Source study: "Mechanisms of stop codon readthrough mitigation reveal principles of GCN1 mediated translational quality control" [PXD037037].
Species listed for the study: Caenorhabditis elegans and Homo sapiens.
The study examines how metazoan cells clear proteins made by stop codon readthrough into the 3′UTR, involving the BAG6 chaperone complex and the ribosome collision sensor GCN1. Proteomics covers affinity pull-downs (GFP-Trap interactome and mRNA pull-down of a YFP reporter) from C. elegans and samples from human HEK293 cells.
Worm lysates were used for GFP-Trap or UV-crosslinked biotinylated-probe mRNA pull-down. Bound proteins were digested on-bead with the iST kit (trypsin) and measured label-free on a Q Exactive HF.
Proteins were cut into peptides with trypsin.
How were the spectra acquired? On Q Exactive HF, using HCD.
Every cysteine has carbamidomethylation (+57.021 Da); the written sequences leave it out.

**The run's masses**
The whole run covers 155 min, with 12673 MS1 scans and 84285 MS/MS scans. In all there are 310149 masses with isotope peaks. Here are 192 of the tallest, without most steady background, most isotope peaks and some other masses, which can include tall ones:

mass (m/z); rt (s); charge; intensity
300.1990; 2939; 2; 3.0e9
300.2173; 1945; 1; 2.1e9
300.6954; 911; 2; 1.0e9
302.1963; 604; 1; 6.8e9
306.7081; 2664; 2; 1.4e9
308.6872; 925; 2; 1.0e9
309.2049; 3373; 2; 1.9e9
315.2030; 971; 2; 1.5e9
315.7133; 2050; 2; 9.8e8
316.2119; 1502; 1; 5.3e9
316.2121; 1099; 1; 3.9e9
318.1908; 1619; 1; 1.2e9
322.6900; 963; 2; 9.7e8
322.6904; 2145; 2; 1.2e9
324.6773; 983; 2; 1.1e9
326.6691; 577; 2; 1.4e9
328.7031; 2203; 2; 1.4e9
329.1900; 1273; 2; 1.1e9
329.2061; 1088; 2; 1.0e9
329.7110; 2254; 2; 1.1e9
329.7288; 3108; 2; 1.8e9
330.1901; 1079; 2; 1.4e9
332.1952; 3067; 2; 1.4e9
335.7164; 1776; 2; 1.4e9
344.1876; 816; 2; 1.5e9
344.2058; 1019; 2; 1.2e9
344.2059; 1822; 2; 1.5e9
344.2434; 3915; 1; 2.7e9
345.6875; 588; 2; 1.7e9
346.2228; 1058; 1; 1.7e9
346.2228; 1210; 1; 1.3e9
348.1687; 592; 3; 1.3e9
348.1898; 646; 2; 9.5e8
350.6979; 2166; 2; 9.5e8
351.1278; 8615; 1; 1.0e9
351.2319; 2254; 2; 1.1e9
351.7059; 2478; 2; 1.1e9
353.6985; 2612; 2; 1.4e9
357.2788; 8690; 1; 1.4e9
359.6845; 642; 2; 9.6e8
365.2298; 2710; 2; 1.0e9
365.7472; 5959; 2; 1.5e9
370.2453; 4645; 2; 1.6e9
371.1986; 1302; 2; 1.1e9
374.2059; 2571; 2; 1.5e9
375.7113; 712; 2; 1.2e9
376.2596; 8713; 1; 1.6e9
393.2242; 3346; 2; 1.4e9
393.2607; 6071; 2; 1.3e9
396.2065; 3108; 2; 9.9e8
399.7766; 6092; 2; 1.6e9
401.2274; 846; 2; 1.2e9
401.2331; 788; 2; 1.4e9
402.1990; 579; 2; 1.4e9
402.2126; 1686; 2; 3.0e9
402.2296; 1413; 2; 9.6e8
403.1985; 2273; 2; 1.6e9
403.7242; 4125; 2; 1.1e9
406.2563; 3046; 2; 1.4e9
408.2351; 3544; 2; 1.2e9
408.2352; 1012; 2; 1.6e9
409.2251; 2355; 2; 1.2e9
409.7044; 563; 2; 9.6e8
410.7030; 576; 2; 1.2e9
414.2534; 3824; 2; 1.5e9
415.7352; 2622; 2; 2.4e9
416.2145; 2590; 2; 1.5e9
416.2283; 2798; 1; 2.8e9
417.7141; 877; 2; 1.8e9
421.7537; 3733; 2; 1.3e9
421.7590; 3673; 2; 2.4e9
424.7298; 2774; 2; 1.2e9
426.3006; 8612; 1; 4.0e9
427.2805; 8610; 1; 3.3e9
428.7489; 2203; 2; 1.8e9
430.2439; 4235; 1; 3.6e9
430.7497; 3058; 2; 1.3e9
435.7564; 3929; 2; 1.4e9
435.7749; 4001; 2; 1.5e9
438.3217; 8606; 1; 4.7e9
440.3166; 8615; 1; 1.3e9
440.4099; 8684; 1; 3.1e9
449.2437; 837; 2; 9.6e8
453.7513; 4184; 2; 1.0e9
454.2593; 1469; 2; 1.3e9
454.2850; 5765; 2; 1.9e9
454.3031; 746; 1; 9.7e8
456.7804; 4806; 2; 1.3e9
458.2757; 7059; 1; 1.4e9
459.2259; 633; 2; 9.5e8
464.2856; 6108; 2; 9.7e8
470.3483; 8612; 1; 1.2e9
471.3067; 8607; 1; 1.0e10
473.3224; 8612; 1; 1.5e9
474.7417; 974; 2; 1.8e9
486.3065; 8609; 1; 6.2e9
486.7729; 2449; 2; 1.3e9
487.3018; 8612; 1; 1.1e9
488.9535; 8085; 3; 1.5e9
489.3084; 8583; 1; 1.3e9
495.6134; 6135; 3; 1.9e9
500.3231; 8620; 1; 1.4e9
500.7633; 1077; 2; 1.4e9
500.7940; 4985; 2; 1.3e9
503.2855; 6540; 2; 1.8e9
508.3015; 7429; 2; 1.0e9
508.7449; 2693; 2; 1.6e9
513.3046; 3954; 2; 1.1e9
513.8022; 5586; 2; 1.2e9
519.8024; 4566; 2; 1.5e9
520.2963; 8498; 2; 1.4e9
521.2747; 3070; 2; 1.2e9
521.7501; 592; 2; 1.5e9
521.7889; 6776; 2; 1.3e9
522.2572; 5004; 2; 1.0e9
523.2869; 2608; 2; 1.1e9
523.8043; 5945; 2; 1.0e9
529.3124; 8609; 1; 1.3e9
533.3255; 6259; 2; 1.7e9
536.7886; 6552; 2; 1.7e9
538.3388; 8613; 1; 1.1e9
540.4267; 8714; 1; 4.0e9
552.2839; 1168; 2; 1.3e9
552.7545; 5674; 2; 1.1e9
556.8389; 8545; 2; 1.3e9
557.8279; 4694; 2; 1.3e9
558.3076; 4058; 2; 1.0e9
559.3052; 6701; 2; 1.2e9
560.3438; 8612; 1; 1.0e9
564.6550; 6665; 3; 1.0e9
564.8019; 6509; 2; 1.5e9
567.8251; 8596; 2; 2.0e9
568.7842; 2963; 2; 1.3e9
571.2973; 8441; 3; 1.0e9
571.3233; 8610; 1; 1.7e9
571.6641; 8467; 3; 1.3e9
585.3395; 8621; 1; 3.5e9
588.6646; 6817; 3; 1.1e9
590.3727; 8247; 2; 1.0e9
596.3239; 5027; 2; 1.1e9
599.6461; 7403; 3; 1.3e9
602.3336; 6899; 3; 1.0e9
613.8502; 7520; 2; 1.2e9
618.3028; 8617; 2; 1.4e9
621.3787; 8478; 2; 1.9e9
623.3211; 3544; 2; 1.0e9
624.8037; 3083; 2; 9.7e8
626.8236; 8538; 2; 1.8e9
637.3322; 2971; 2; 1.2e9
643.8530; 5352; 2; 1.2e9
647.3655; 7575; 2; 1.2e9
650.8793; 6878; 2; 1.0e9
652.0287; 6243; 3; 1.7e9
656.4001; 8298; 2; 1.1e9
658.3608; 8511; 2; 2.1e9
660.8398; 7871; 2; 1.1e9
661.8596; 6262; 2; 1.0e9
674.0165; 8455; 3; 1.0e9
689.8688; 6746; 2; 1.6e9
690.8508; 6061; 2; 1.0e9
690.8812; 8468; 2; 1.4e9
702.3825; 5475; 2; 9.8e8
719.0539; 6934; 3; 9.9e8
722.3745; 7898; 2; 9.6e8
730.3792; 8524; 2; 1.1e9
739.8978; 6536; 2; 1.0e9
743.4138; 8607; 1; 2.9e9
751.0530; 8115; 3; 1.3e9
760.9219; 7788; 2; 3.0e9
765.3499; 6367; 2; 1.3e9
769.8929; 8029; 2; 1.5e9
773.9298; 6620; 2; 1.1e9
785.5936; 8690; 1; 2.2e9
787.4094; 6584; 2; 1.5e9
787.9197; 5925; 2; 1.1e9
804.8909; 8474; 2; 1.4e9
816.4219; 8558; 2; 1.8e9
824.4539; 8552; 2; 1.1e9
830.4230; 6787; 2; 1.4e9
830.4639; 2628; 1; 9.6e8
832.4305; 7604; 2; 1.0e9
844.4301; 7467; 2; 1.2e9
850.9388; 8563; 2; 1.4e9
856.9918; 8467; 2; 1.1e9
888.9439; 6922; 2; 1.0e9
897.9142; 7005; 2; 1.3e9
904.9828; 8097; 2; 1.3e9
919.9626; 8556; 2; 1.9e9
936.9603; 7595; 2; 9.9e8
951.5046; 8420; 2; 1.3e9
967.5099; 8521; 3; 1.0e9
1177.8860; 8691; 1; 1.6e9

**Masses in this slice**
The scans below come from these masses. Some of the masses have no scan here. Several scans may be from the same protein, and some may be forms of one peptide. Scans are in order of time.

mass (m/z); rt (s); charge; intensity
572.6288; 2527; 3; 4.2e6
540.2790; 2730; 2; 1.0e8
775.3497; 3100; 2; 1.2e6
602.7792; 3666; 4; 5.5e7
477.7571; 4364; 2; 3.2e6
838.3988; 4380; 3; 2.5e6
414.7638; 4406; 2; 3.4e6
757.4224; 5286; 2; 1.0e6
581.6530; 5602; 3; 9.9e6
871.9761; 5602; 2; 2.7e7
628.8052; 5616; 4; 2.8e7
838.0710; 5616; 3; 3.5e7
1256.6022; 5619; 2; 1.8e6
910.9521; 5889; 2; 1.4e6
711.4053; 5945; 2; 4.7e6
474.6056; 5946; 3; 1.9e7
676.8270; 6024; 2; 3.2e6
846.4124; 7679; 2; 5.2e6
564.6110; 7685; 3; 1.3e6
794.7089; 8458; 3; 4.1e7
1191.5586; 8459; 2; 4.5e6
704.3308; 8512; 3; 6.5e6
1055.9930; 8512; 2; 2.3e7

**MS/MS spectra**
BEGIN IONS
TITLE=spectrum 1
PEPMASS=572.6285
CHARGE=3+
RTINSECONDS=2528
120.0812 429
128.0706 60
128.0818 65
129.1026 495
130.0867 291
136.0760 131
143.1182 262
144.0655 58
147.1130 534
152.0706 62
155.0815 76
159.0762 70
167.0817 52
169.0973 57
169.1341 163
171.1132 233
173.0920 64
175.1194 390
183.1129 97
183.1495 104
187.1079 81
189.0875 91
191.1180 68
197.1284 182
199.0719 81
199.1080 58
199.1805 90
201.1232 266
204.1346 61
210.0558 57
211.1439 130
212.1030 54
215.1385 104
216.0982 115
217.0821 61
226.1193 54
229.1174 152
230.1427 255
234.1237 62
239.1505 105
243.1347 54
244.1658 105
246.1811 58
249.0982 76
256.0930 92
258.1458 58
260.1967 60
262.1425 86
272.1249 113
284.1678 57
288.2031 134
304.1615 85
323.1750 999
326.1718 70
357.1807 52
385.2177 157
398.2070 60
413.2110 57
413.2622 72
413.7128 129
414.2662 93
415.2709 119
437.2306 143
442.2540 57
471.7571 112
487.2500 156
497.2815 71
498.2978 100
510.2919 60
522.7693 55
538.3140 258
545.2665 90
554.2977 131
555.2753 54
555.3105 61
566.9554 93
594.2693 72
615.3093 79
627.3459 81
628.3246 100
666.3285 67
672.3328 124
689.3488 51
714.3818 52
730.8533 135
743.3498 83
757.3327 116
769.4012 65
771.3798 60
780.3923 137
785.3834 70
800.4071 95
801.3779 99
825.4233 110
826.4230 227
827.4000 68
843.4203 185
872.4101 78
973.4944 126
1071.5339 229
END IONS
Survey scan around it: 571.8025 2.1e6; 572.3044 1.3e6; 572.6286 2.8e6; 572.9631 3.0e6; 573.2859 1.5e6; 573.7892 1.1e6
Fragment matches: 120.0812: b2-NH3++; 175.1194: y1; 230.1427: y3++; 239.1505: b2-NH3; 323.1750: y5++; 385.2177: b3; 413.2110: b7-H2O++; 437.2306: y7++; 442.2540: y3-NH3; 498.2978: b4; 545.2665: y9++; 566.9554: prec-NH3+++; 627.3459: b5; 666.3285: y11++; 714.3818: b6; 730.8533: y12++; 743.3498: y6-NH3; 771.3798: b13++; 843.4203: b7; 1071.5339: b9
Plausible peptides:
1. VRELESELDGEQRR, 99%
From: Myosin-4 (unc-54, P02566)

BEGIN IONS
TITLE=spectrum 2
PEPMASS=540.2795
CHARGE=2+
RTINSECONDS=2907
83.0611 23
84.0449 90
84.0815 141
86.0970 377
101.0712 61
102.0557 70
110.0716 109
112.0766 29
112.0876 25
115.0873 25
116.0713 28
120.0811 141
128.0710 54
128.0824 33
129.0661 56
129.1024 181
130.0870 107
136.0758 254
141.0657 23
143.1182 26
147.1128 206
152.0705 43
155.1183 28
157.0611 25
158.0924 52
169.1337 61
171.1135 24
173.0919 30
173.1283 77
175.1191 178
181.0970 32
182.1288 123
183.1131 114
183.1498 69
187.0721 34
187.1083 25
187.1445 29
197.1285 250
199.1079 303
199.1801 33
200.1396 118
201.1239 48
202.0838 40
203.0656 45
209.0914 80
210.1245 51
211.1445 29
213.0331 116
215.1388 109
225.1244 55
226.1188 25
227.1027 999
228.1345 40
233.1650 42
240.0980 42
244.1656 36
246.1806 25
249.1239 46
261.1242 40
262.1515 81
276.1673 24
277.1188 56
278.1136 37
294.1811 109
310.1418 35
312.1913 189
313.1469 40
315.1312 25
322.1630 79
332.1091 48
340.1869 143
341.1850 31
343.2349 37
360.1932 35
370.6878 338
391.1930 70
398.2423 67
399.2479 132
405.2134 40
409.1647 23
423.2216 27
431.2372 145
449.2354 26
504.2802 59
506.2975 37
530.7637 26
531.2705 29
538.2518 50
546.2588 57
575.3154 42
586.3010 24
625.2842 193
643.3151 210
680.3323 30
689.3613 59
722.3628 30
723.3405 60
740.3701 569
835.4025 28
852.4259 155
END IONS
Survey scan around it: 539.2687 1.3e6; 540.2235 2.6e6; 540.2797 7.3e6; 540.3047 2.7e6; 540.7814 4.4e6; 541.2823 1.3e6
Fragment matches: 84.0449: imm. E-H2O; 86.0970: imm. L/I; 101.0712: a1; 102.0557: imm. E; 112.0876: imm. R-NH3; 136.0758: imm. Y; 158.0924: y1-NH3; 175.1191: y1; 200.1396: a2; 210.1245: b2-H2O; 228.1345: b2; 262.1515: y2; 504.2802: y4; 531.2705: prec-H2O++; 575.3154: y5; 689.3613: b6; 835.4025: y7-NH3; 852.4259: y7
Plausible peptides:
1. QVYNALESR, 99%
From: BIG2 domain-containing protein (npp-12, P91495)

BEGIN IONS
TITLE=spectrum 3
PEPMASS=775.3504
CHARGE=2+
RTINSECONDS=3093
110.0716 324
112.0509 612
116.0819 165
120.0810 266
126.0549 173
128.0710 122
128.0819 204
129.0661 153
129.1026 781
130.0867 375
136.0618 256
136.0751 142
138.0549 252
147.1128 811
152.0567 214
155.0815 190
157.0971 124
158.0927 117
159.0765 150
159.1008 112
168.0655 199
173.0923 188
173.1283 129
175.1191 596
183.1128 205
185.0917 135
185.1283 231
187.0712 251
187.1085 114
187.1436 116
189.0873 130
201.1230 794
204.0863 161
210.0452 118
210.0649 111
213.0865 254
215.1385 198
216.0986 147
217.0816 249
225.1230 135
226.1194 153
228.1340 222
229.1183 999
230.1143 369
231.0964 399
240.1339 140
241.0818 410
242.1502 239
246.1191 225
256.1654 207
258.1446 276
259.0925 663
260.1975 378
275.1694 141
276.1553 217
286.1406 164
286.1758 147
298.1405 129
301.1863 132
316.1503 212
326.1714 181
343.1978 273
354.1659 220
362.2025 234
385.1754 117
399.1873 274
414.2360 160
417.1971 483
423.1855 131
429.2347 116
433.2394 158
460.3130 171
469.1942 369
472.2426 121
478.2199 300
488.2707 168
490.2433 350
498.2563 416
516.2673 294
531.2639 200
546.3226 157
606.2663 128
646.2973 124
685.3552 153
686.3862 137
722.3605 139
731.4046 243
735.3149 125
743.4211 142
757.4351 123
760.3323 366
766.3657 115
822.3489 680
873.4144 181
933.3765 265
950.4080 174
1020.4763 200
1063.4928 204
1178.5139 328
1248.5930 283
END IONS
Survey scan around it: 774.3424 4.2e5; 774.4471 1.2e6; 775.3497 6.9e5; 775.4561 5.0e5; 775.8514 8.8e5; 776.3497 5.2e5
Fragment matches: 129.1026: y1-H2O; 130.0867: y1-NH3; 147.1128: y1; 231.0964: a2; 241.0818: b2-H2O; 258.1446: y2-H2O; 259.0925: b2; 276.1553: y2; 354.1659: b3-H2O; 469.1942: b4-H2O; 478.2199: y4; 606.2663: y5; 646.2973: y11++; 735.3149: y6; 822.3489: y7; 933.3765: y8-NH3; 950.4080: y8; 1063.4928: y9; 1178.5139: y10
Plausible peptides:
1. EELDLQSEQSDEK, 99%
From: RNA helicase (ddx-46, Q965K2)

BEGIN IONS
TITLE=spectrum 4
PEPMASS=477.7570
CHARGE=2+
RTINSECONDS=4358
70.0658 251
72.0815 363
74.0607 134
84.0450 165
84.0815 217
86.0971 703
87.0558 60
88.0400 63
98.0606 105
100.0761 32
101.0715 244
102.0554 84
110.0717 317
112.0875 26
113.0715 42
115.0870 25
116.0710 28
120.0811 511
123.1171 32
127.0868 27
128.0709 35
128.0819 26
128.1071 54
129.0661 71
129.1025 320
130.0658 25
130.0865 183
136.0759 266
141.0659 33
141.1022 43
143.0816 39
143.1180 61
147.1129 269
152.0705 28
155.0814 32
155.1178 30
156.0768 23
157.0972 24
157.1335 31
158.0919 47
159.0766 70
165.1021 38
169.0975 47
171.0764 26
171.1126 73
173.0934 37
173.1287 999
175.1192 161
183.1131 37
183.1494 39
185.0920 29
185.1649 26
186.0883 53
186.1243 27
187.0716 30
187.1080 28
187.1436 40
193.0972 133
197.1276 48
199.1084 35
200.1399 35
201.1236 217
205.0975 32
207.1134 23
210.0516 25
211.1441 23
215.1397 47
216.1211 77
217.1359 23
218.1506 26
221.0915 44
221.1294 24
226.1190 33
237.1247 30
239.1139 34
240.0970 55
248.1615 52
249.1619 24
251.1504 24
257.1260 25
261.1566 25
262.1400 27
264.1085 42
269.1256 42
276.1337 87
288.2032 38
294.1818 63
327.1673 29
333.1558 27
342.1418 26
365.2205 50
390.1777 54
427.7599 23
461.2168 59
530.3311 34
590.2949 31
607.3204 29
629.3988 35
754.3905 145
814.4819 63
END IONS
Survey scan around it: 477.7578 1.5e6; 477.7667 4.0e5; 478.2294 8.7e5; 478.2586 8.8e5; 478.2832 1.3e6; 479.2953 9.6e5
Fragment matches: 72.0815: imm. V; 74.0607: a1; 84.0450: imm. Q-NH3; 84.0815: imm. K-NH3; 87.0558: imm. N; 101.0715: imm. Q; 120.0811: imm. F; 129.1025: y1-H2O; 130.0865: y1-NH3; 147.1129: y1; 173.1287: a2; 183.1131: b2-H2O; 201.1236: b2; 294.1818: y2; 333.1558: internal NAF; 365.2205: y3; 390.1777: internal FQN; 461.2168: internal FQNA; 590.2949: b5; 607.3204: y5; 754.3905: y6
Plausible peptides:
1. TVFQNAFK, 95%
From: Essential MCU regulator, mitochondrial (emre-1, Q9U3I4)

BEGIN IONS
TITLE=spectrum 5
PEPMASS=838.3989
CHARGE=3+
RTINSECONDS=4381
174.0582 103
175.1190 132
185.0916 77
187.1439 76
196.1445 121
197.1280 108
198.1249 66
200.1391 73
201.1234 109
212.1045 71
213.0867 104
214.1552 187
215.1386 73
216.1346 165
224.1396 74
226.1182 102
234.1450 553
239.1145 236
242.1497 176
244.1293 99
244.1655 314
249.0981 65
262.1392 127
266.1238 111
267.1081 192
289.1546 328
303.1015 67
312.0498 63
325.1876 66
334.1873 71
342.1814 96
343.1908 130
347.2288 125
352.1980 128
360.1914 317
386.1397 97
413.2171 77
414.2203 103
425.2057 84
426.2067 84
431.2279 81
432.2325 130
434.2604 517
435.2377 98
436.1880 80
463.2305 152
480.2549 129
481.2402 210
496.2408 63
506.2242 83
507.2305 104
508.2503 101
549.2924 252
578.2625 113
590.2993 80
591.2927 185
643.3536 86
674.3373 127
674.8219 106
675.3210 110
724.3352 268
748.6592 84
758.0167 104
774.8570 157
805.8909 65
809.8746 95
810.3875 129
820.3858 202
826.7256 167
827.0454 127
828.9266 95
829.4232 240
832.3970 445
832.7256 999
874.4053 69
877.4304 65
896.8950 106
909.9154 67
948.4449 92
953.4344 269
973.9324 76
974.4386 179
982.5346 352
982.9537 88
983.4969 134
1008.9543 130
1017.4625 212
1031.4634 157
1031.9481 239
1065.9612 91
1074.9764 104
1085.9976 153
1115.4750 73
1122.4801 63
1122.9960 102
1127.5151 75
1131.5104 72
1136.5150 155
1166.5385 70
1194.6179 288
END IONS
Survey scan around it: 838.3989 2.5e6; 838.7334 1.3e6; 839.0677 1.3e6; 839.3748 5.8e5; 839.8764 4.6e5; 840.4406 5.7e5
Fragment matches: 187.1439: internal LT-CO; 197.1280: internal LT-H2O; 201.1234: internal SL; 214.1552: a2; 215.1386: internal LT; 216.1346: y2-H2O; 224.1396: b2-H2O; 234.1450: y2; 239.1145: internal TH; 242.1497: b2; 266.1238: internal HQ; 325.1876: b3-H2O; 343.1908: b3; 347.2288: y3; 352.1980: b6-H2O++; 434.2604: y4; 463.2305: b4-NH3; 480.2549: b4; 508.2503: internal HQLE; 549.2924: y5; 590.2993: b5-H2O; 591.2927: b5-NH3; 674.8219: y12++; 675.3210: y12++ M+1; 724.3352: y19+++; 758.0167: y20+++; 774.8570: y14++; 809.8746: b14-H2O++; 832.3970: prec-H2O+++; 832.7256: prec-NH3+++; 874.4053: b15-NH3++; 877.4304: y8; 896.8950: y16++; 909.9154: b16-NH3++; 948.4449: b8-NH3; 953.4344: y17++; 973.9324: b17-H2O++; 974.4386: y9-H2O; 982.9537: b17++; 1008.9543: y18-NH3++; 1017.4625: y18++; 1031.4634: b18-H2O++; 1031.9481: b18-NH3++; 1074.9764: b19-H2O++; 1085.9976: y19++; 1127.5151: y20-H2O++; 1131.5104: b20-H2O++; 1136.5150: y20++
Plausible peptides:
1. QLTHQLEDAEERADQAEN[Deamidated]SLSK, 98%
From: Myosin-4 (unc-54, P02566)

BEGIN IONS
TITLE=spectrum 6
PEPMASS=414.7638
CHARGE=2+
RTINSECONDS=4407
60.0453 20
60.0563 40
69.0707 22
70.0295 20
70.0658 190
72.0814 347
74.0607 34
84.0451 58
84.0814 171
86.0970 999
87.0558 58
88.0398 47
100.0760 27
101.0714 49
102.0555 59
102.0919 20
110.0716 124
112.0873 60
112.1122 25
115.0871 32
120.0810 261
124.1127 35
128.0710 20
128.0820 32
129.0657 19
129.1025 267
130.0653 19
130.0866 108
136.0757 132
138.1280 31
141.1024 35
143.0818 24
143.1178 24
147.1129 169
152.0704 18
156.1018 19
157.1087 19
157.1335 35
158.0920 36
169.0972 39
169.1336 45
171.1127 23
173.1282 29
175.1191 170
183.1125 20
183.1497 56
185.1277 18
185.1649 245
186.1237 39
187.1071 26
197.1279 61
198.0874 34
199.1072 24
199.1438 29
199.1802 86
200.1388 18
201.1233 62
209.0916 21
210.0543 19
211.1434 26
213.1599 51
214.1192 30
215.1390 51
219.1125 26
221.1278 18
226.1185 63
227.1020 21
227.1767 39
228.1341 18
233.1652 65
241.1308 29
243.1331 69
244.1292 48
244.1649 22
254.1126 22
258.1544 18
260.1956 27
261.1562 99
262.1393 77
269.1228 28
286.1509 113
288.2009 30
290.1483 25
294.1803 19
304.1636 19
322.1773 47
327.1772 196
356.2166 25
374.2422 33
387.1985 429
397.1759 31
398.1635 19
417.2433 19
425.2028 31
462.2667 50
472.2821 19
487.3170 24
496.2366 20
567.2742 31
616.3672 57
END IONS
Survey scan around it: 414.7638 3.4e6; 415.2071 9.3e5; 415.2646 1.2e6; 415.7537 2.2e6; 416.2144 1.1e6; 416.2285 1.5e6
Fragment matches: 72.0814: imm. V; 84.0451: imm. E-H2O; 84.0814: imm. K-NH3; 86.0970: imm. L/I; 87.0558: imm. N; 102.0555: imm. E; 129.1025: y1-H2O; 130.0866: y1-NH3; 147.1129: y1; 185.1649: a2; 213.1599: b2; 244.1292: y2-NH3; 244.1649: y4++; 261.1562: y2; 356.2166: internal IEL; 374.2422: y3; 616.3672: y5
Plausible peptides:
1. VIELINK, 25%
2. VIELLNK, 25%
3. VLELINK, 25%
The I/L forms fit the peaks equally well.
From: GPN-loop GTPase 1 (gop-2, P46577), if the peptide is right

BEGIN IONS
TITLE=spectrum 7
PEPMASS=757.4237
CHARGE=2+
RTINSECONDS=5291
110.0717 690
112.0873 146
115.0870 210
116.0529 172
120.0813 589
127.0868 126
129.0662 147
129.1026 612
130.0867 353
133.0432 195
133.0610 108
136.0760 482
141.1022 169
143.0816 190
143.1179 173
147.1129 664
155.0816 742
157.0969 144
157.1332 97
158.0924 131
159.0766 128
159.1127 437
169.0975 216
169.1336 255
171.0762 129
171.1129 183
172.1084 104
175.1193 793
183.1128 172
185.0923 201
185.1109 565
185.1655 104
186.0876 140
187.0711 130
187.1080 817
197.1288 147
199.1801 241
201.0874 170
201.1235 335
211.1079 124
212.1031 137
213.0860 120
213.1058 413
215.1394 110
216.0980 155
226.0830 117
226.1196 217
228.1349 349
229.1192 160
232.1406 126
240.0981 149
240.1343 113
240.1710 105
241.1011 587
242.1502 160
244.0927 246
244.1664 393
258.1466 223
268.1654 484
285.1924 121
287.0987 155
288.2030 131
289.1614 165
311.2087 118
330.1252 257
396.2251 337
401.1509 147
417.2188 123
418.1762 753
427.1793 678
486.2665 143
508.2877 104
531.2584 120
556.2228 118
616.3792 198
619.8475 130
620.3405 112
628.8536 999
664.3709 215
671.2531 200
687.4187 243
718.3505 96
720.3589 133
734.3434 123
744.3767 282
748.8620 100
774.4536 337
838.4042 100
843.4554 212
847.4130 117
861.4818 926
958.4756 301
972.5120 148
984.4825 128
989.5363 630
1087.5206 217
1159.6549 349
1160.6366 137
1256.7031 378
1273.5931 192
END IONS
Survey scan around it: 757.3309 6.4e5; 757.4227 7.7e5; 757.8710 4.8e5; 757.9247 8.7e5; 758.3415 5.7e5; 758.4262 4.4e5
Fragment matches: 112.0873: imm. R-NH3; 158.0924: y1-NH3; 159.1127: a2; 169.0975: b2-H2O; 175.1193: y1; 187.1080: b2; 226.1196: internal APG; 240.1343: b3-H2O; 242.1502: internal AAV; 258.1466: b3; 268.1654: internal VAP; 288.2030: y2; 396.2251: internal PGLQ; 486.2665: y10-H2O++; 616.3792: y6; 619.8475: y13-H2O++; 620.3405: y13-NH3++; 628.8536: y13++; 664.3709: y14++; 687.4187: y7; 774.4536: y8; 861.4818: y9; 972.5120: y10-NH3; 989.5363: y10; 1159.6549: y12; 1256.7031: y13
Plausible peptides:
1. SVAPGLQSSASAAVIR, 99%
From: Myosin-4 (unc-54, P02566)

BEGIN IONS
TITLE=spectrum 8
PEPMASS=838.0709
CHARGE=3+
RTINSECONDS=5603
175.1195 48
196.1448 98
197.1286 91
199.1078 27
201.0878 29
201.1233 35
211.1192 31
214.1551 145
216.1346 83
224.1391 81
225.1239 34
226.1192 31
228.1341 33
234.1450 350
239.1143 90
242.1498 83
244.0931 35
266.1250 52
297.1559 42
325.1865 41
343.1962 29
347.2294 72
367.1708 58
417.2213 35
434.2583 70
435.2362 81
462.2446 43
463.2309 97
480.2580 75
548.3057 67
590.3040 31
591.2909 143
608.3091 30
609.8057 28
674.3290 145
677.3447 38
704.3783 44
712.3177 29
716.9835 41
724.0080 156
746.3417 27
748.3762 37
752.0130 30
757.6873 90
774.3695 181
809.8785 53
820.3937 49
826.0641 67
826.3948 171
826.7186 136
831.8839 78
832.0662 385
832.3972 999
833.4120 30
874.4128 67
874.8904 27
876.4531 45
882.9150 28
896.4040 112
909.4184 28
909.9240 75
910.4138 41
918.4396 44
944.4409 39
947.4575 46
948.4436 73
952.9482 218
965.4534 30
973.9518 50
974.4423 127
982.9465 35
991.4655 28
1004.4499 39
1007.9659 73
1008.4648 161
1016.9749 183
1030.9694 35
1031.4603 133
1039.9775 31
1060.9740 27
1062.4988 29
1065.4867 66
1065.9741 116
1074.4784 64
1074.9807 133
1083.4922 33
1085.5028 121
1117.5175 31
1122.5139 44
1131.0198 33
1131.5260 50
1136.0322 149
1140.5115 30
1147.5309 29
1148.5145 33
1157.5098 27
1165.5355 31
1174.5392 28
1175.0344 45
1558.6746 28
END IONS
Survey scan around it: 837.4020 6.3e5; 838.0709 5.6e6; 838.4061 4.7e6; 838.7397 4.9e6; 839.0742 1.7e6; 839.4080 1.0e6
Against scan 5, this peptide measures about 0.98 Da lighter. The peaks in common include scan 5's b2, b3, b4, b17++, y2, y3 and y4. Shifted by that mass, divided by the ion's charge: that scan's y5 to 548.3057, y8 to 876.4531, y12++ to 674.3290, y14++ to 774.3695, y16++ to 896.4040.
Fragment matches: 201.0878: internal AE; 201.1233: internal SL; 211.1192: internal TH-CO; 214.1551: a2; 216.1346: y2-H2O; 224.1391: b2-H2O; 225.1239: b2-NH3; 234.1450: y2; 239.1143: internal TH; 242.1498: b2; 244.0931: internal DQ; 266.1250: internal HQ; 325.1865: b3-H2O; 343.1962: b3; 347.2294: y3; 367.1708: internal THQ; 434.2583: y4; 462.2446: b4-H2O; 463.2309: b4-NH3; 480.2580: b4; 548.3057: y5; 590.3040: b5-H2O; 591.2909: b5-NH3; 608.3091: b5; 609.8057: y11++; 674.3290: y12++; 677.3447: y6; 704.3783: b6-NH3; 724.0080: y19+++; 748.3762: y7; 757.6873: y20+++; 774.3695: y14++; 809.8785: b14-H2O++; 831.8839: y15++; 832.0662: prec-H2O+++; 832.3972: prec-NH3+++; 833.4120: b7-NH3; 874.4128: b15-NH3++; 876.4531: y8; 882.9150: b15++; 896.4040: y16++; 909.4184: b16-H2O++; 909.9240: b16-NH3++; 918.4396: b16++; 944.4409: y17-NH3++; 947.4575: b8-H2O; 948.4436: b8-NH3; 952.9482: y17++; 965.4534: b8; 973.9518: b17-H2O++; 974.4423: y9-NH3; 982.9465: b17++; 991.4655: y9; 1007.9659: y18-H2O++; 1008.4648: y18-NH3++; 1016.9749: y18++; 1030.9694: b18-H2O++; 1031.4603: b18-NH3++; 1039.9775: b18++; 1062.4988: y10; 1074.4784: b19-H2O++; 1074.9807: b19-NH3++; 1083.4922: b19++; 1085.5028: y19++; 1131.0198: b20-H2O++; 1131.5260: b20-NH3++; 1136.0322: y20++; 1147.5309: b10-H2O; 1148.5145: b10-NH3; 1165.5355: b10; 1174.5392: b21-H2O++; 1175.0344: b21-NH3++
Plausible peptides:
1. QLTHQLEDAEERADQAENSLSK, 99%
From: Myosin-4 (unc-54, P02566)

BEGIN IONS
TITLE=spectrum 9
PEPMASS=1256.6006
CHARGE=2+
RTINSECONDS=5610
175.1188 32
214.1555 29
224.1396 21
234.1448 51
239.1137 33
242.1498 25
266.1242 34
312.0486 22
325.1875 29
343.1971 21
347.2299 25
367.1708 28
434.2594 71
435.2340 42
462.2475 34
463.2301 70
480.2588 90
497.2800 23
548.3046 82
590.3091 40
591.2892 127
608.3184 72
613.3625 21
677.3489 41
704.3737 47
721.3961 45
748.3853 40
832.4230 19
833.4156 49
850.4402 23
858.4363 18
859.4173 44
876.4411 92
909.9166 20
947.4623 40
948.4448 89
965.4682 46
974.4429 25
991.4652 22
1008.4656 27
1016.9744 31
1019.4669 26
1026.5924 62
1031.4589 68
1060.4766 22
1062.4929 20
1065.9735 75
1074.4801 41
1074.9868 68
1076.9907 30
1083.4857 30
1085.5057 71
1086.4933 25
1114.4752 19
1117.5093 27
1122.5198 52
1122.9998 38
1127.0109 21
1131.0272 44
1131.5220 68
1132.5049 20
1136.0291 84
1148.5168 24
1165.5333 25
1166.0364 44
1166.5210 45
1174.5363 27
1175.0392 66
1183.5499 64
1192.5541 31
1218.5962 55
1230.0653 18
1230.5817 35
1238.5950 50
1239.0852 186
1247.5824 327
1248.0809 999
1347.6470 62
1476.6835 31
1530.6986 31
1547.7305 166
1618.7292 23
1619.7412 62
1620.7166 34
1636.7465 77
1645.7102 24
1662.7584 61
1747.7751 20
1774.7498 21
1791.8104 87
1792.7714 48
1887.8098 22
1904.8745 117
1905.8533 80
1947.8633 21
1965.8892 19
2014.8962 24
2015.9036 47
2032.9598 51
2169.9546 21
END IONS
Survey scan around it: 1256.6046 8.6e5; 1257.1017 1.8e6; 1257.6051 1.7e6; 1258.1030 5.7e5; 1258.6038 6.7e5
The same neutral mass as scan 8, in a different charge state and at about the same time. Recurring here: scan 8's y6, y7, y8, y9, y10, y18++, y19++ and y20++.
Fragment matches: 214.1555: a2; 224.1396: b2-H2O; 234.1448: y2; 239.1137: internal TH; 242.1498: b2; 266.1242: internal HQ; 325.1875: b3-H2O; 343.1971: b3; 347.2299: y3; 367.1708: internal THQ; 434.2594: y4; 462.2475: b4-H2O; 463.2301: b4-NH3; 480.2588: b4; 548.3046: y5; 590.3091: b5-H2O; 591.2892: b5-NH3; 608.3184: b5; 677.3489: y6; 704.3737: b6-NH3; 721.3961: b6; 748.3853: y7; 832.4230: b7-H2O; 833.4156: b7-NH3; 850.4402: b7; 858.4363: y8-H2O; 859.4173: y8-NH3; 876.4411: y8; 909.9166: b16-NH3++; 947.4623: b8-H2O; 948.4448: b8-NH3; 965.4682: b8; 974.4429: y9-NH3; 991.4652: y9; 1008.4656: y18-NH3++; 1016.9744: y18++; 1019.4669: b9-NH3; 1031.4589: b18-NH3++; 1062.4929: y10; 1074.4801: b19-H2O++; 1074.9868: b19-NH3++; 1076.9907: y19-NH3++; 1083.4857: b19++; 1085.5057: y19++; 1127.0109: y20-H2O++; 1131.0272: b20-H2O++; 1131.5220: b20-NH3++; 1136.0291: y20++; 1148.5168: b10-NH3; 1165.5333: b10; 1174.5363: b21-H2O++; 1175.0392: b21-NH3++; 1183.5499: b21++; 1192.5541: y21++; 1218.5962: y11; 1247.5824: prec-H2O++; 1248.0809: prec-NH3++; 1347.6470: y12; 1476.6835: y13; 1530.6986: y14-NH3; 1547.7305: y14; 1618.7292: b14-H2O; 1619.7412: b14-NH3; 1636.7465: b14; 1645.7102: y15-NH3; 1662.7584: y15; 1747.7751: b15-NH3; 1774.7498: y16-NH3; 1791.8104: y16; 1904.8745: y17; 1947.8633: b17-NH3; 2014.8962: y18-H2O; 2015.9036: y18-NH3; 2032.9598: y18
Plausible peptides:
1. QLTHQLEDAEERADQAENSLSK, 99%
From: Myosin-4 (unc-54, P02566)

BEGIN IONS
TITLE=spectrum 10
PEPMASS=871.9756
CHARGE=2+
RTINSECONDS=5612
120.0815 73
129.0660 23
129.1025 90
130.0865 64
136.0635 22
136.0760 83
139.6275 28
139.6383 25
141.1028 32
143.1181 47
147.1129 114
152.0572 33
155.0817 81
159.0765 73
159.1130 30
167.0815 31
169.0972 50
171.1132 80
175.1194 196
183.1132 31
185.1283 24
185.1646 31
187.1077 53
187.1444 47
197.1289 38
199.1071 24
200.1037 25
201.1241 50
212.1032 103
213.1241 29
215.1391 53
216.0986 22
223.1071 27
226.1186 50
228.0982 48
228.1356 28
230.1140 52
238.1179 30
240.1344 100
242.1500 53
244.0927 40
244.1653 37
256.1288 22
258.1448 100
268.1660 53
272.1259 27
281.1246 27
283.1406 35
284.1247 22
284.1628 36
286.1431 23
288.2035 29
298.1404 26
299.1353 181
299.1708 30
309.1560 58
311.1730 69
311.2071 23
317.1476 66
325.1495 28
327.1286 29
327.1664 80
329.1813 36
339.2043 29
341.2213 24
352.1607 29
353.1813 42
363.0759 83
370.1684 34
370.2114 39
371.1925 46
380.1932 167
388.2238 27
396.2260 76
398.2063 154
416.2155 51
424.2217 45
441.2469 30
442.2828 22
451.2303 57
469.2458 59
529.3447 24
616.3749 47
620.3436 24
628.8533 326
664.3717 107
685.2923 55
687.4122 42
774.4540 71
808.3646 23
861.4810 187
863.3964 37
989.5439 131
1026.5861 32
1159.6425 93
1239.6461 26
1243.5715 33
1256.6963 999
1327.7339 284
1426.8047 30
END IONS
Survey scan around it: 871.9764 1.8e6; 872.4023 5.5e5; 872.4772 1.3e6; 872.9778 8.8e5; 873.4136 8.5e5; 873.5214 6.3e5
Compared with scan 7, this peptide measures about 229.10 Da heavier. Shared peaks include that scan's y7, y8, y9, y10, y12, y13, y13++ and y14++. Moved by the same mass: that scan's b2 to 416.2155 (b5 here).
Fragment matches: 141.1028: internal AP-CO; 143.1181: internal VA-CO; 155.0817: internal PG; 159.0765: b2; 159.1130: internal SV-CO; 169.0972: internal AP; 171.1132: internal VA; 175.1194: y1; 187.1077: internal SV; 212.1032: b3-H2O; 216.0986: internal QS; 226.1186: internal APG; 230.1140: b3; 240.1344: internal ASV-H2O; 242.1500: internal LQ; 258.1448: internal ASV; 268.1660: internal VAP; 288.2035: y2; 299.1353: b4-H2O; 299.1708: internal GLQ; 311.1730: internal LQS-H2O; 317.1476: b4; 329.1813: internal LQS; 339.2043: internal APGL; 396.2260: internal PGLQ; 398.2063: b5-H2O; 416.2155: b5; 469.2458: b6-H2O; 529.3447: y5; 616.3749: y6; 620.3436: y13-NH3++; 628.8533: y13++; 664.3717: y14++; 687.4122: y7; 774.4540: y8; 861.4810: y9; 989.5439: y10; 1159.6425: y12; 1256.6963: y13; 1327.7339: y14; 1426.8047: y15
Plausible peptides:
1. ASASVAPGLQSSASAAVIR, 99%
From: Myosin-4 (unc-54, P02566)

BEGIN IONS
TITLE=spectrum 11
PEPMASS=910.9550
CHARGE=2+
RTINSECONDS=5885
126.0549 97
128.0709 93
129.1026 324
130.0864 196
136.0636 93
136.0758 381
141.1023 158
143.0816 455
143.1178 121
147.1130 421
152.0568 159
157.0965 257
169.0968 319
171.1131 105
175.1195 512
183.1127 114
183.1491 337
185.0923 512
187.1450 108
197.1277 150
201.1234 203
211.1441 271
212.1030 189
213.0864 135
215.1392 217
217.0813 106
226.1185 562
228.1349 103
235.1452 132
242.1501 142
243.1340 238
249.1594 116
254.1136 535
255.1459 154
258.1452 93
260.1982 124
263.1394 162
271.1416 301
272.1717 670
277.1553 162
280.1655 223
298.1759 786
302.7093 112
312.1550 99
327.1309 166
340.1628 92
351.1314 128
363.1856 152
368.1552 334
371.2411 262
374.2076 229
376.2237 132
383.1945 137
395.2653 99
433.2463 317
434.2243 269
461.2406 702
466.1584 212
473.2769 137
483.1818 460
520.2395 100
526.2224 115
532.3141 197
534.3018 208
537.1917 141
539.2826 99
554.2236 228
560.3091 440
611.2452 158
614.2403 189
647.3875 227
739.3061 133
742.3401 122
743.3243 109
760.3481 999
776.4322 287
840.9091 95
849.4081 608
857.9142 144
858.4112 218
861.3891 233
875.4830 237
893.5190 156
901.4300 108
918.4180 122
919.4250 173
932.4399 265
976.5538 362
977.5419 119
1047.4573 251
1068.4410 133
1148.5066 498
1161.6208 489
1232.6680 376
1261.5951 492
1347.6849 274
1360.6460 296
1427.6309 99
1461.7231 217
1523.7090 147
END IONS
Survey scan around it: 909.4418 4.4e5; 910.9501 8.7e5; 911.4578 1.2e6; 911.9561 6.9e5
Fragment matches: 129.1026: y1-H2O; 130.0864: y1-NH3; 136.0758: imm. Y; 147.1130: y1; 157.0965: a2; 185.0923: b2; 258.1452: y2-H2O; 280.1655: b3-H2O; 298.1759: b3; 327.1309: internal PND; 374.2076: internal PIY; 376.2237: internal IYV; 433.2463: a4; 434.2243: y4; 461.2406: b4; 473.2769: internal PIYV; 532.3141: a5; 560.3091: b5; 614.2403: internal PNDSAE; 742.3401: y7-H2O; 743.3243: y7-NH3; 760.3481: y7; 861.3891: y8; 932.4399: y9; 1047.4573: y10; 1148.5066: y11; 1261.5951: y12; 1360.6460: y13; 1523.7090: y14
Plausible peptides:
1. SPIYVITDATPNDSAEK, 99%
From: Protein irg-7 (irg-7, A0A131MBU3)

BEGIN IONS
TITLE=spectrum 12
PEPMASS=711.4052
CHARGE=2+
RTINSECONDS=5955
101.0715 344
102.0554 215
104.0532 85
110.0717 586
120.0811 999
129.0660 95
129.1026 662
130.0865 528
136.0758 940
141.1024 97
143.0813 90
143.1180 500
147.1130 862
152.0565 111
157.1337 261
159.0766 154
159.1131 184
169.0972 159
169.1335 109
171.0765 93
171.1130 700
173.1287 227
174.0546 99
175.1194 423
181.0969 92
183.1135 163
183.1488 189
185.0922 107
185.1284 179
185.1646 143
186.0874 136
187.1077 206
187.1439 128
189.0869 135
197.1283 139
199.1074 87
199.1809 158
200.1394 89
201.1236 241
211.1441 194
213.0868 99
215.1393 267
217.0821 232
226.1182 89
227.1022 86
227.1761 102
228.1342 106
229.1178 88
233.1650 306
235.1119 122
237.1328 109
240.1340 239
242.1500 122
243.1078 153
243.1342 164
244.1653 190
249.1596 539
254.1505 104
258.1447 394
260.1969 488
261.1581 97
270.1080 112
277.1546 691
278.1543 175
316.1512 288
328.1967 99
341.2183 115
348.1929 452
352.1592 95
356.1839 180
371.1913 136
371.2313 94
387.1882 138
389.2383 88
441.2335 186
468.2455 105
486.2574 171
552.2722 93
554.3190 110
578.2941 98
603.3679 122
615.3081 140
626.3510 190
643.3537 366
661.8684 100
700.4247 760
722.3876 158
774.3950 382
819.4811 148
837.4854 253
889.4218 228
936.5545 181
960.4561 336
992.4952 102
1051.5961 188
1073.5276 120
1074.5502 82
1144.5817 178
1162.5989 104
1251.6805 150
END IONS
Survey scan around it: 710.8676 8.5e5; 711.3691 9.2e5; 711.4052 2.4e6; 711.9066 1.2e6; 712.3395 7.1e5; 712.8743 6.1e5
Fragment matches: 102.0554: imm. E; 110.0717: imm. H; 129.1026: y1-H2O; 130.0865: y1-NH3; 143.1180: a2; 147.1130: y1; 171.1130: b2; 240.1340: b3-H2O; 258.1447: b3; 260.1969: y2; 316.1512: internal SLD; 352.1592: internal DVH; 371.2313: b4; 387.1882: internal ASLD; 389.2383: y3; 441.2335: internal PTIE; 468.2455: b5-H2O; 486.2574: b5; 554.3190: internal PTIEL; 603.3679: y5; 626.3510: y11++; 661.8684: y12++; 700.4247: y6; 722.3876: b7; 819.4811: y7-H2O; 837.4854: y7; 936.5545: y8; 1051.5961: y9; 1162.5989: b11; 1251.6805: y11
Plausible peptides:
1. VASLDVHPTIELK, 99%
From: BIG2 domain-containing protein (npp-12, P91495)

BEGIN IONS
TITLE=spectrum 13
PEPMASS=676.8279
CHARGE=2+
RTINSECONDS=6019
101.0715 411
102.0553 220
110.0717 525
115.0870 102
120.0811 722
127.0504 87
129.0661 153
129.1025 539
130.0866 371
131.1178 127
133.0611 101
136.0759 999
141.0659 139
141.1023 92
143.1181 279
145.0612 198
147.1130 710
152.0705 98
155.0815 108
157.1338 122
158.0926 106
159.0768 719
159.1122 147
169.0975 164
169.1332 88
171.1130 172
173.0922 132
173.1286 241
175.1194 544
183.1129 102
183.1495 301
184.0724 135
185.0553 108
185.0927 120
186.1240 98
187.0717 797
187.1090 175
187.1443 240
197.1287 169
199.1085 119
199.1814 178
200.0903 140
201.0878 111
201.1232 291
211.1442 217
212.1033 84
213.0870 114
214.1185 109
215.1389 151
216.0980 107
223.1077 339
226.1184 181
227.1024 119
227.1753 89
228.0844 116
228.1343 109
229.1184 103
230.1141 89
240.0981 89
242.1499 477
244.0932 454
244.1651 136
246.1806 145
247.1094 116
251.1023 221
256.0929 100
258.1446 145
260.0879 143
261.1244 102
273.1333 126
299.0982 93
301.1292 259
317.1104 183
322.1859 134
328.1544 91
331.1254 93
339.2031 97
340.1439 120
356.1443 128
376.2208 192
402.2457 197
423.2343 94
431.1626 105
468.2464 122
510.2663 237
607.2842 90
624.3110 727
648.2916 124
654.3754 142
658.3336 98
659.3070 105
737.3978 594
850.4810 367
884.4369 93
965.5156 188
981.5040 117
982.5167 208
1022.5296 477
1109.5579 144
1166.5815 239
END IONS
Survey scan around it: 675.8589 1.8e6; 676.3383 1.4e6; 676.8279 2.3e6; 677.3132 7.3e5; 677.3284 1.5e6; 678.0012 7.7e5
Fragment matches: 120.0811: imm. F; 158.0926: y1-NH3; 159.0768: a2; 175.1194: y1; 187.0717: b2; 216.0980: a3; 244.0932: b3; 260.0879: internal SGD; 317.1104: internal GSGD; 322.1859: y2; 331.1254: b4; 423.2343: y3; 510.2663: y4; 607.2842: y5-NH3; 624.3110: y5; 737.3978: y6; 850.4810: y7; 965.5156: y8; 1022.5296: y9; 1109.5579: y10; 1166.5815: y11
Plausible peptides:
1. DAGSGDLLNSTFR, 99%
From: Uncharacterized protein (C46A5.6, Q18650)

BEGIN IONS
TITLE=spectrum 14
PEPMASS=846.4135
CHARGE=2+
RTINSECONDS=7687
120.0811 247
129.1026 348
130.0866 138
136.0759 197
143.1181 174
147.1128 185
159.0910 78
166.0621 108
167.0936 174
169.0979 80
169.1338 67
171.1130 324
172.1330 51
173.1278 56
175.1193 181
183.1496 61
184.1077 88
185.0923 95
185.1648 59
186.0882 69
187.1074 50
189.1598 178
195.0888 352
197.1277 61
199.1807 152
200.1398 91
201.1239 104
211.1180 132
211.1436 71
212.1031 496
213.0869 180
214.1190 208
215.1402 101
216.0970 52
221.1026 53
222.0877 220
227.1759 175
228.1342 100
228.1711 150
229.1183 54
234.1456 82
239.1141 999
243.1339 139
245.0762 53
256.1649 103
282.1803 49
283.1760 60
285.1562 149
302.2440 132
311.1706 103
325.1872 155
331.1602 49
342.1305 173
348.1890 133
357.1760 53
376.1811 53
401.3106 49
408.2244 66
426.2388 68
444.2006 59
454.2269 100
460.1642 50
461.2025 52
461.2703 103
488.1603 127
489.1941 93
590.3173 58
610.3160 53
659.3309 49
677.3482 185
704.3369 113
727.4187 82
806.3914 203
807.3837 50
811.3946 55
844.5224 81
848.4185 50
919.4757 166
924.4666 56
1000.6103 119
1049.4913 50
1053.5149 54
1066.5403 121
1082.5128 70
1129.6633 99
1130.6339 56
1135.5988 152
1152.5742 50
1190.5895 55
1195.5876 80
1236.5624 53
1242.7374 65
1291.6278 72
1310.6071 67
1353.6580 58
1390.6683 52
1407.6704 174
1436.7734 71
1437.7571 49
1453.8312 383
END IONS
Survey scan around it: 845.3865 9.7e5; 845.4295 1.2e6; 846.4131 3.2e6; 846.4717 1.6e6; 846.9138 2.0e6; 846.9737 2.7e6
Fragment matches: 120.0811: imm. F; 129.1026: y1-H2O; 130.0866: y1-NH3; 143.1181: a2; 147.1128: y1; 171.1130: b2; 234.1456: y2; 285.1562: b3; 331.1602: y3-NH3; 342.1305: internal PDE; 348.1890: y3; 357.1760: internal ELN; 461.2703: y4; 590.3173: y5; 659.3309: y6-H2O; 677.3482: y6; 704.3369: y12++; 806.3914: y7; 919.4757: y8; 1066.5403: y9; 1195.5876: y10; 1310.6071: y11; 1407.6704: y12
Plausible peptides:
1. VANPDEFLESELNSK, 99%
From: GPN-loop GTPase 1 (gop-2, P46577)

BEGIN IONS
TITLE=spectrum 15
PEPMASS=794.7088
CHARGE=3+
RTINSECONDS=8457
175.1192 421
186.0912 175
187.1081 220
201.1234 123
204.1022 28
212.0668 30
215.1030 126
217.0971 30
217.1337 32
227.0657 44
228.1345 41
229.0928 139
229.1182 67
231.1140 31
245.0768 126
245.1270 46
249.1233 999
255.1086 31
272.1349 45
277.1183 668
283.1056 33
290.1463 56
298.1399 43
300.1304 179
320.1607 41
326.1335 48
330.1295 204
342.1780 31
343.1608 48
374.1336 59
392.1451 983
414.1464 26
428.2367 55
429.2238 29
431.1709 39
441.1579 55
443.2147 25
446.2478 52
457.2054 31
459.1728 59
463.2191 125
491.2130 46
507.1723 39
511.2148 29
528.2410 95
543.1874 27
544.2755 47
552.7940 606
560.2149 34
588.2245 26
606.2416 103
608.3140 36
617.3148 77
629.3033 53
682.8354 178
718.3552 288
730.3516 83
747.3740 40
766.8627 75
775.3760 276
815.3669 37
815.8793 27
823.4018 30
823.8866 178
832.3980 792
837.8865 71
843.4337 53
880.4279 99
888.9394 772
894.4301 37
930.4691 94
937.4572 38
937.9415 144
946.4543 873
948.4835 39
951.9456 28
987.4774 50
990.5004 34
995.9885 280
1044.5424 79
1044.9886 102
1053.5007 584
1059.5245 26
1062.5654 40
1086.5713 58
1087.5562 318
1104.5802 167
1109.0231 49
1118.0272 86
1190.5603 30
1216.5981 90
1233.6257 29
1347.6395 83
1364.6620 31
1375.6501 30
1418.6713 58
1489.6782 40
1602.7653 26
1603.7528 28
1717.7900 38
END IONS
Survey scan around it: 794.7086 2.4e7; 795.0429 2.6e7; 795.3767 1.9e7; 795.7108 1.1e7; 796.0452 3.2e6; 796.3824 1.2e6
Fragment matches: 175.1192: y1; 187.1081: internal DV-CO; 201.1234: internal DI-CO; 215.1030: internal DV; 217.1337: internal PF-CO; 227.0657: internal ED-H2O; 228.1345: internal IN; 229.0928: internal NN; 229.1182: internal DI; 245.0768: internal ED; 245.1270: internal PF; 249.1233: a2; 272.1349: y2-H2O; 277.1183: b2; 290.1463: y2; 300.1304: internal NNA; 330.1295: internal DVD; 342.1780: internal INN; 343.1608: internal DIN; 374.1336: b3-H2O; 392.1451: b3; 428.2367: y3-H2O; 429.2238: y3-NH3; 431.1709: internal NNAM; 443.2147: internal DVDI; 446.2478: y3; 457.2054: internal DINN; 459.1728: internal EDVD; 463.2191: a4; 491.2130: b4; 544.2755: y9-NH3++; 552.7940: y9++; 588.2245: b5-H2O; 606.2416: b5; 608.3140: y10-H2O++; 617.3148: y10++; 629.3033: y5-NH3; 682.8354: y11++; 718.3552: y12++; 730.3516: y6-NH3; 747.3740: y6; 766.8627: y13-NH3++; 775.3760: y13++; 823.8866: y14-NH3++; 832.3980: y14++; 843.4337: y7-NH3; 880.4279: y15-NH3++; 888.9394: y15++; 937.9415: y16-NH3++; 946.4543: y16++; 987.4774: y17-NH3++; 990.5004: y8-NH3; 995.9885: y17++; 1044.9886: y18-NH3++; 1053.5007: y18++; 1086.5713: y9-H2O; 1087.5562: y9-NH3; 1104.5802: y9; 1109.0231: y19-H2O++; 1118.0272: y19++; 1216.5981: y10-NH3; 1233.6257: y10; 1347.6395: y11-NH3; 1364.6620: y11; 1418.6713: y12-NH3
Plausible peptides:
1. FEDVDINNAMEPFLTAERDR, 99%
From: NADH dehydrogenase [ubiquinone] 1 alpha subcomplex subunit 13 (ndua-13, O44955)

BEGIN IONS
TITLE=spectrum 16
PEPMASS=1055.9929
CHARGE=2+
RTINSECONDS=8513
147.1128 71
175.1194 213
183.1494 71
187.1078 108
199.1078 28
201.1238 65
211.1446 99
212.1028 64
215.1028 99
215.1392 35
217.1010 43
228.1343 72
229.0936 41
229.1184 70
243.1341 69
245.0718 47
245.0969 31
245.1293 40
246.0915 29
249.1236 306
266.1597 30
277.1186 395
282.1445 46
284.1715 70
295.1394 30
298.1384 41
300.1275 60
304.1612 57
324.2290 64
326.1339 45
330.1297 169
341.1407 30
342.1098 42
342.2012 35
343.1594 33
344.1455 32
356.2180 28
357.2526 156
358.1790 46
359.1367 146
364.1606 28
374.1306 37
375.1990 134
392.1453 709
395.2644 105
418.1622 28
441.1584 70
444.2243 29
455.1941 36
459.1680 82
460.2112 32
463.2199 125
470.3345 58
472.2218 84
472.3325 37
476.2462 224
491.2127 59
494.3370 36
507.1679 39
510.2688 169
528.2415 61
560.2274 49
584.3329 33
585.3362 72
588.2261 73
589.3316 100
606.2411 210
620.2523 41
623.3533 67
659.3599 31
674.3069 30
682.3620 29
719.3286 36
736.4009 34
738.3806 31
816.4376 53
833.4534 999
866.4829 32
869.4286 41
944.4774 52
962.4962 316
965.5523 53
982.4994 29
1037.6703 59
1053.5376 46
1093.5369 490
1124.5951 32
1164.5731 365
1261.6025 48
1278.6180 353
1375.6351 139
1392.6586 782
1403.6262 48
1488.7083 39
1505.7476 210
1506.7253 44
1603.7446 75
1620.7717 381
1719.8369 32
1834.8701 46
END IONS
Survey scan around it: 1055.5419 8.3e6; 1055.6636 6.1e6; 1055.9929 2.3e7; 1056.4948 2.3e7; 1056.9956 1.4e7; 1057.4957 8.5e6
Relative to scan 15, this peptide measures about 271.13 Da lighter. Shared peaks include that scan's b2, b3, b4, b5 and y1. Moved by the same mass: that scan's y6 to 476.2462 (y4 here), y9 to 833.4534 (y7 here), y10 to 962.4962 (y8 here), y11 to 1093.5369 (y9 here).
Fragment matches: 175.1194: y1; 187.1078: internal DV-CO; 201.1238: internal DI-CO; 215.1028: internal DV; 215.1392: internal LT; 228.1343: internal IN; 229.0936: internal NN; 229.1184: internal DI; 245.1293: internal PF; 249.1236: a2; 277.1186: b2; 304.1612: y2; 326.1339: internal EDV-H2O; 330.1297: internal DVD; 343.1594: internal DIN; 344.1455: internal EDV; 375.1990: y3; 392.1453: b3; 463.2199: a4; 476.2462: y4; 491.2127: b4; 588.2261: b5-H2O; 589.3316: y5; 606.2411: b5; 719.3286: b6; 736.4009: y6; 833.4534: y7; 944.4774: y8-H2O; 962.4962: y8; 1093.5369: y9; 1164.5731: y10; 1278.6180: y11; 1375.6351: y12-NH3; 1392.6586: y12; 1488.7083: y13-NH3; 1505.7476: y13; 1603.7446: y14-NH3; 1620.7717: y14; 1719.8369: y15; 1834.8701: y16
Plausible peptides:
1. FEDVDINNAMEPFLTAER, 99%
From: NADH dehydrogenase [ubiquinone] 1 alpha subcomplex subunit 13 (ndua-13, O44955)

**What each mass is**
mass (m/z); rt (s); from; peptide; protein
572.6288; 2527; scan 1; VRELESELDGEQRR; unc-54
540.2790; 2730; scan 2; QVYNALESR; npp-12
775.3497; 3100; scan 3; EELDLQSEQSDEK; ddx-46
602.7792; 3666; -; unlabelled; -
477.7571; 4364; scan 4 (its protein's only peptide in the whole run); TVFQNAFK; emre-1 (rests on one peptide)
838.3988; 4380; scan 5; QLTHQLEDAEERADQAEN[Deamidated]SLSK; unc-54
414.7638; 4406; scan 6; VIELINK (only a guess); gop-2, if the peptide is right
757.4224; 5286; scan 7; SVAPGLQSSASAAVIR; unc-54
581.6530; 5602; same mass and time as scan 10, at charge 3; ASASVAPGLQSSASAAVIR; unc-54
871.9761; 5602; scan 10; ASASVAPGLQSSASAAVIR; unc-54
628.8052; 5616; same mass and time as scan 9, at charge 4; QLTHQLEDAEERADQAENSLSK; unc-54
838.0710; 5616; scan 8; QLTHQLEDAEERADQAENSLSK; unc-54
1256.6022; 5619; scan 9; QLTHQLEDAEERADQAENSLSK; unc-54
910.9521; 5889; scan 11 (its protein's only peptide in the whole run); SPIYVITDATPNDSAEK; irg-7 (rests on one peptide)
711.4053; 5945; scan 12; VASLDVHPTIELK; npp-12
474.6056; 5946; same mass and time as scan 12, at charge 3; VASLDVHPTIELK; npp-12
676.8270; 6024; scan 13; DAGSGDLLNSTFR; C46A5.6
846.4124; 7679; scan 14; VANPDEFLESELNSK; gop-2
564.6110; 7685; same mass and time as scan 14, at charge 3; VANPDEFLESELNSK; gop-2
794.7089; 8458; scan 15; FEDVDINNAMEPFLTAERDR; ndua-13
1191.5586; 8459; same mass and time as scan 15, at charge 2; FEDVDINNAMEPFLTAERDR; ndua-13
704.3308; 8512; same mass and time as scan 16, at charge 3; FEDVDINNAMEPFLTAER; ndua-13
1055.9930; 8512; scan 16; FEDVDINNAMEPFLTAER; ndua-13

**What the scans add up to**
- Scans 1, 5, 7, 8, 9 and 10: 4 peptides of Myosin-4 (unc-54, P02566). These scans cover residues 1828-1841, 1907-1928 and 1935-1953 of its 1963 residues.
- Scans 2 and 12: 2 peptides of BIG2 domain-containing protein (npp-12, P91495). These scans cover residues 1286-1298 and 1726-1734 of its 1847 residues.
- Scans 15 and 16: 2 peptides of NADH dehydrogenase [ubiquinone] 1 alpha subcomplex subunit 13 (ndua-13, O44955). These scans cover residues 63-82 of its 171 residues.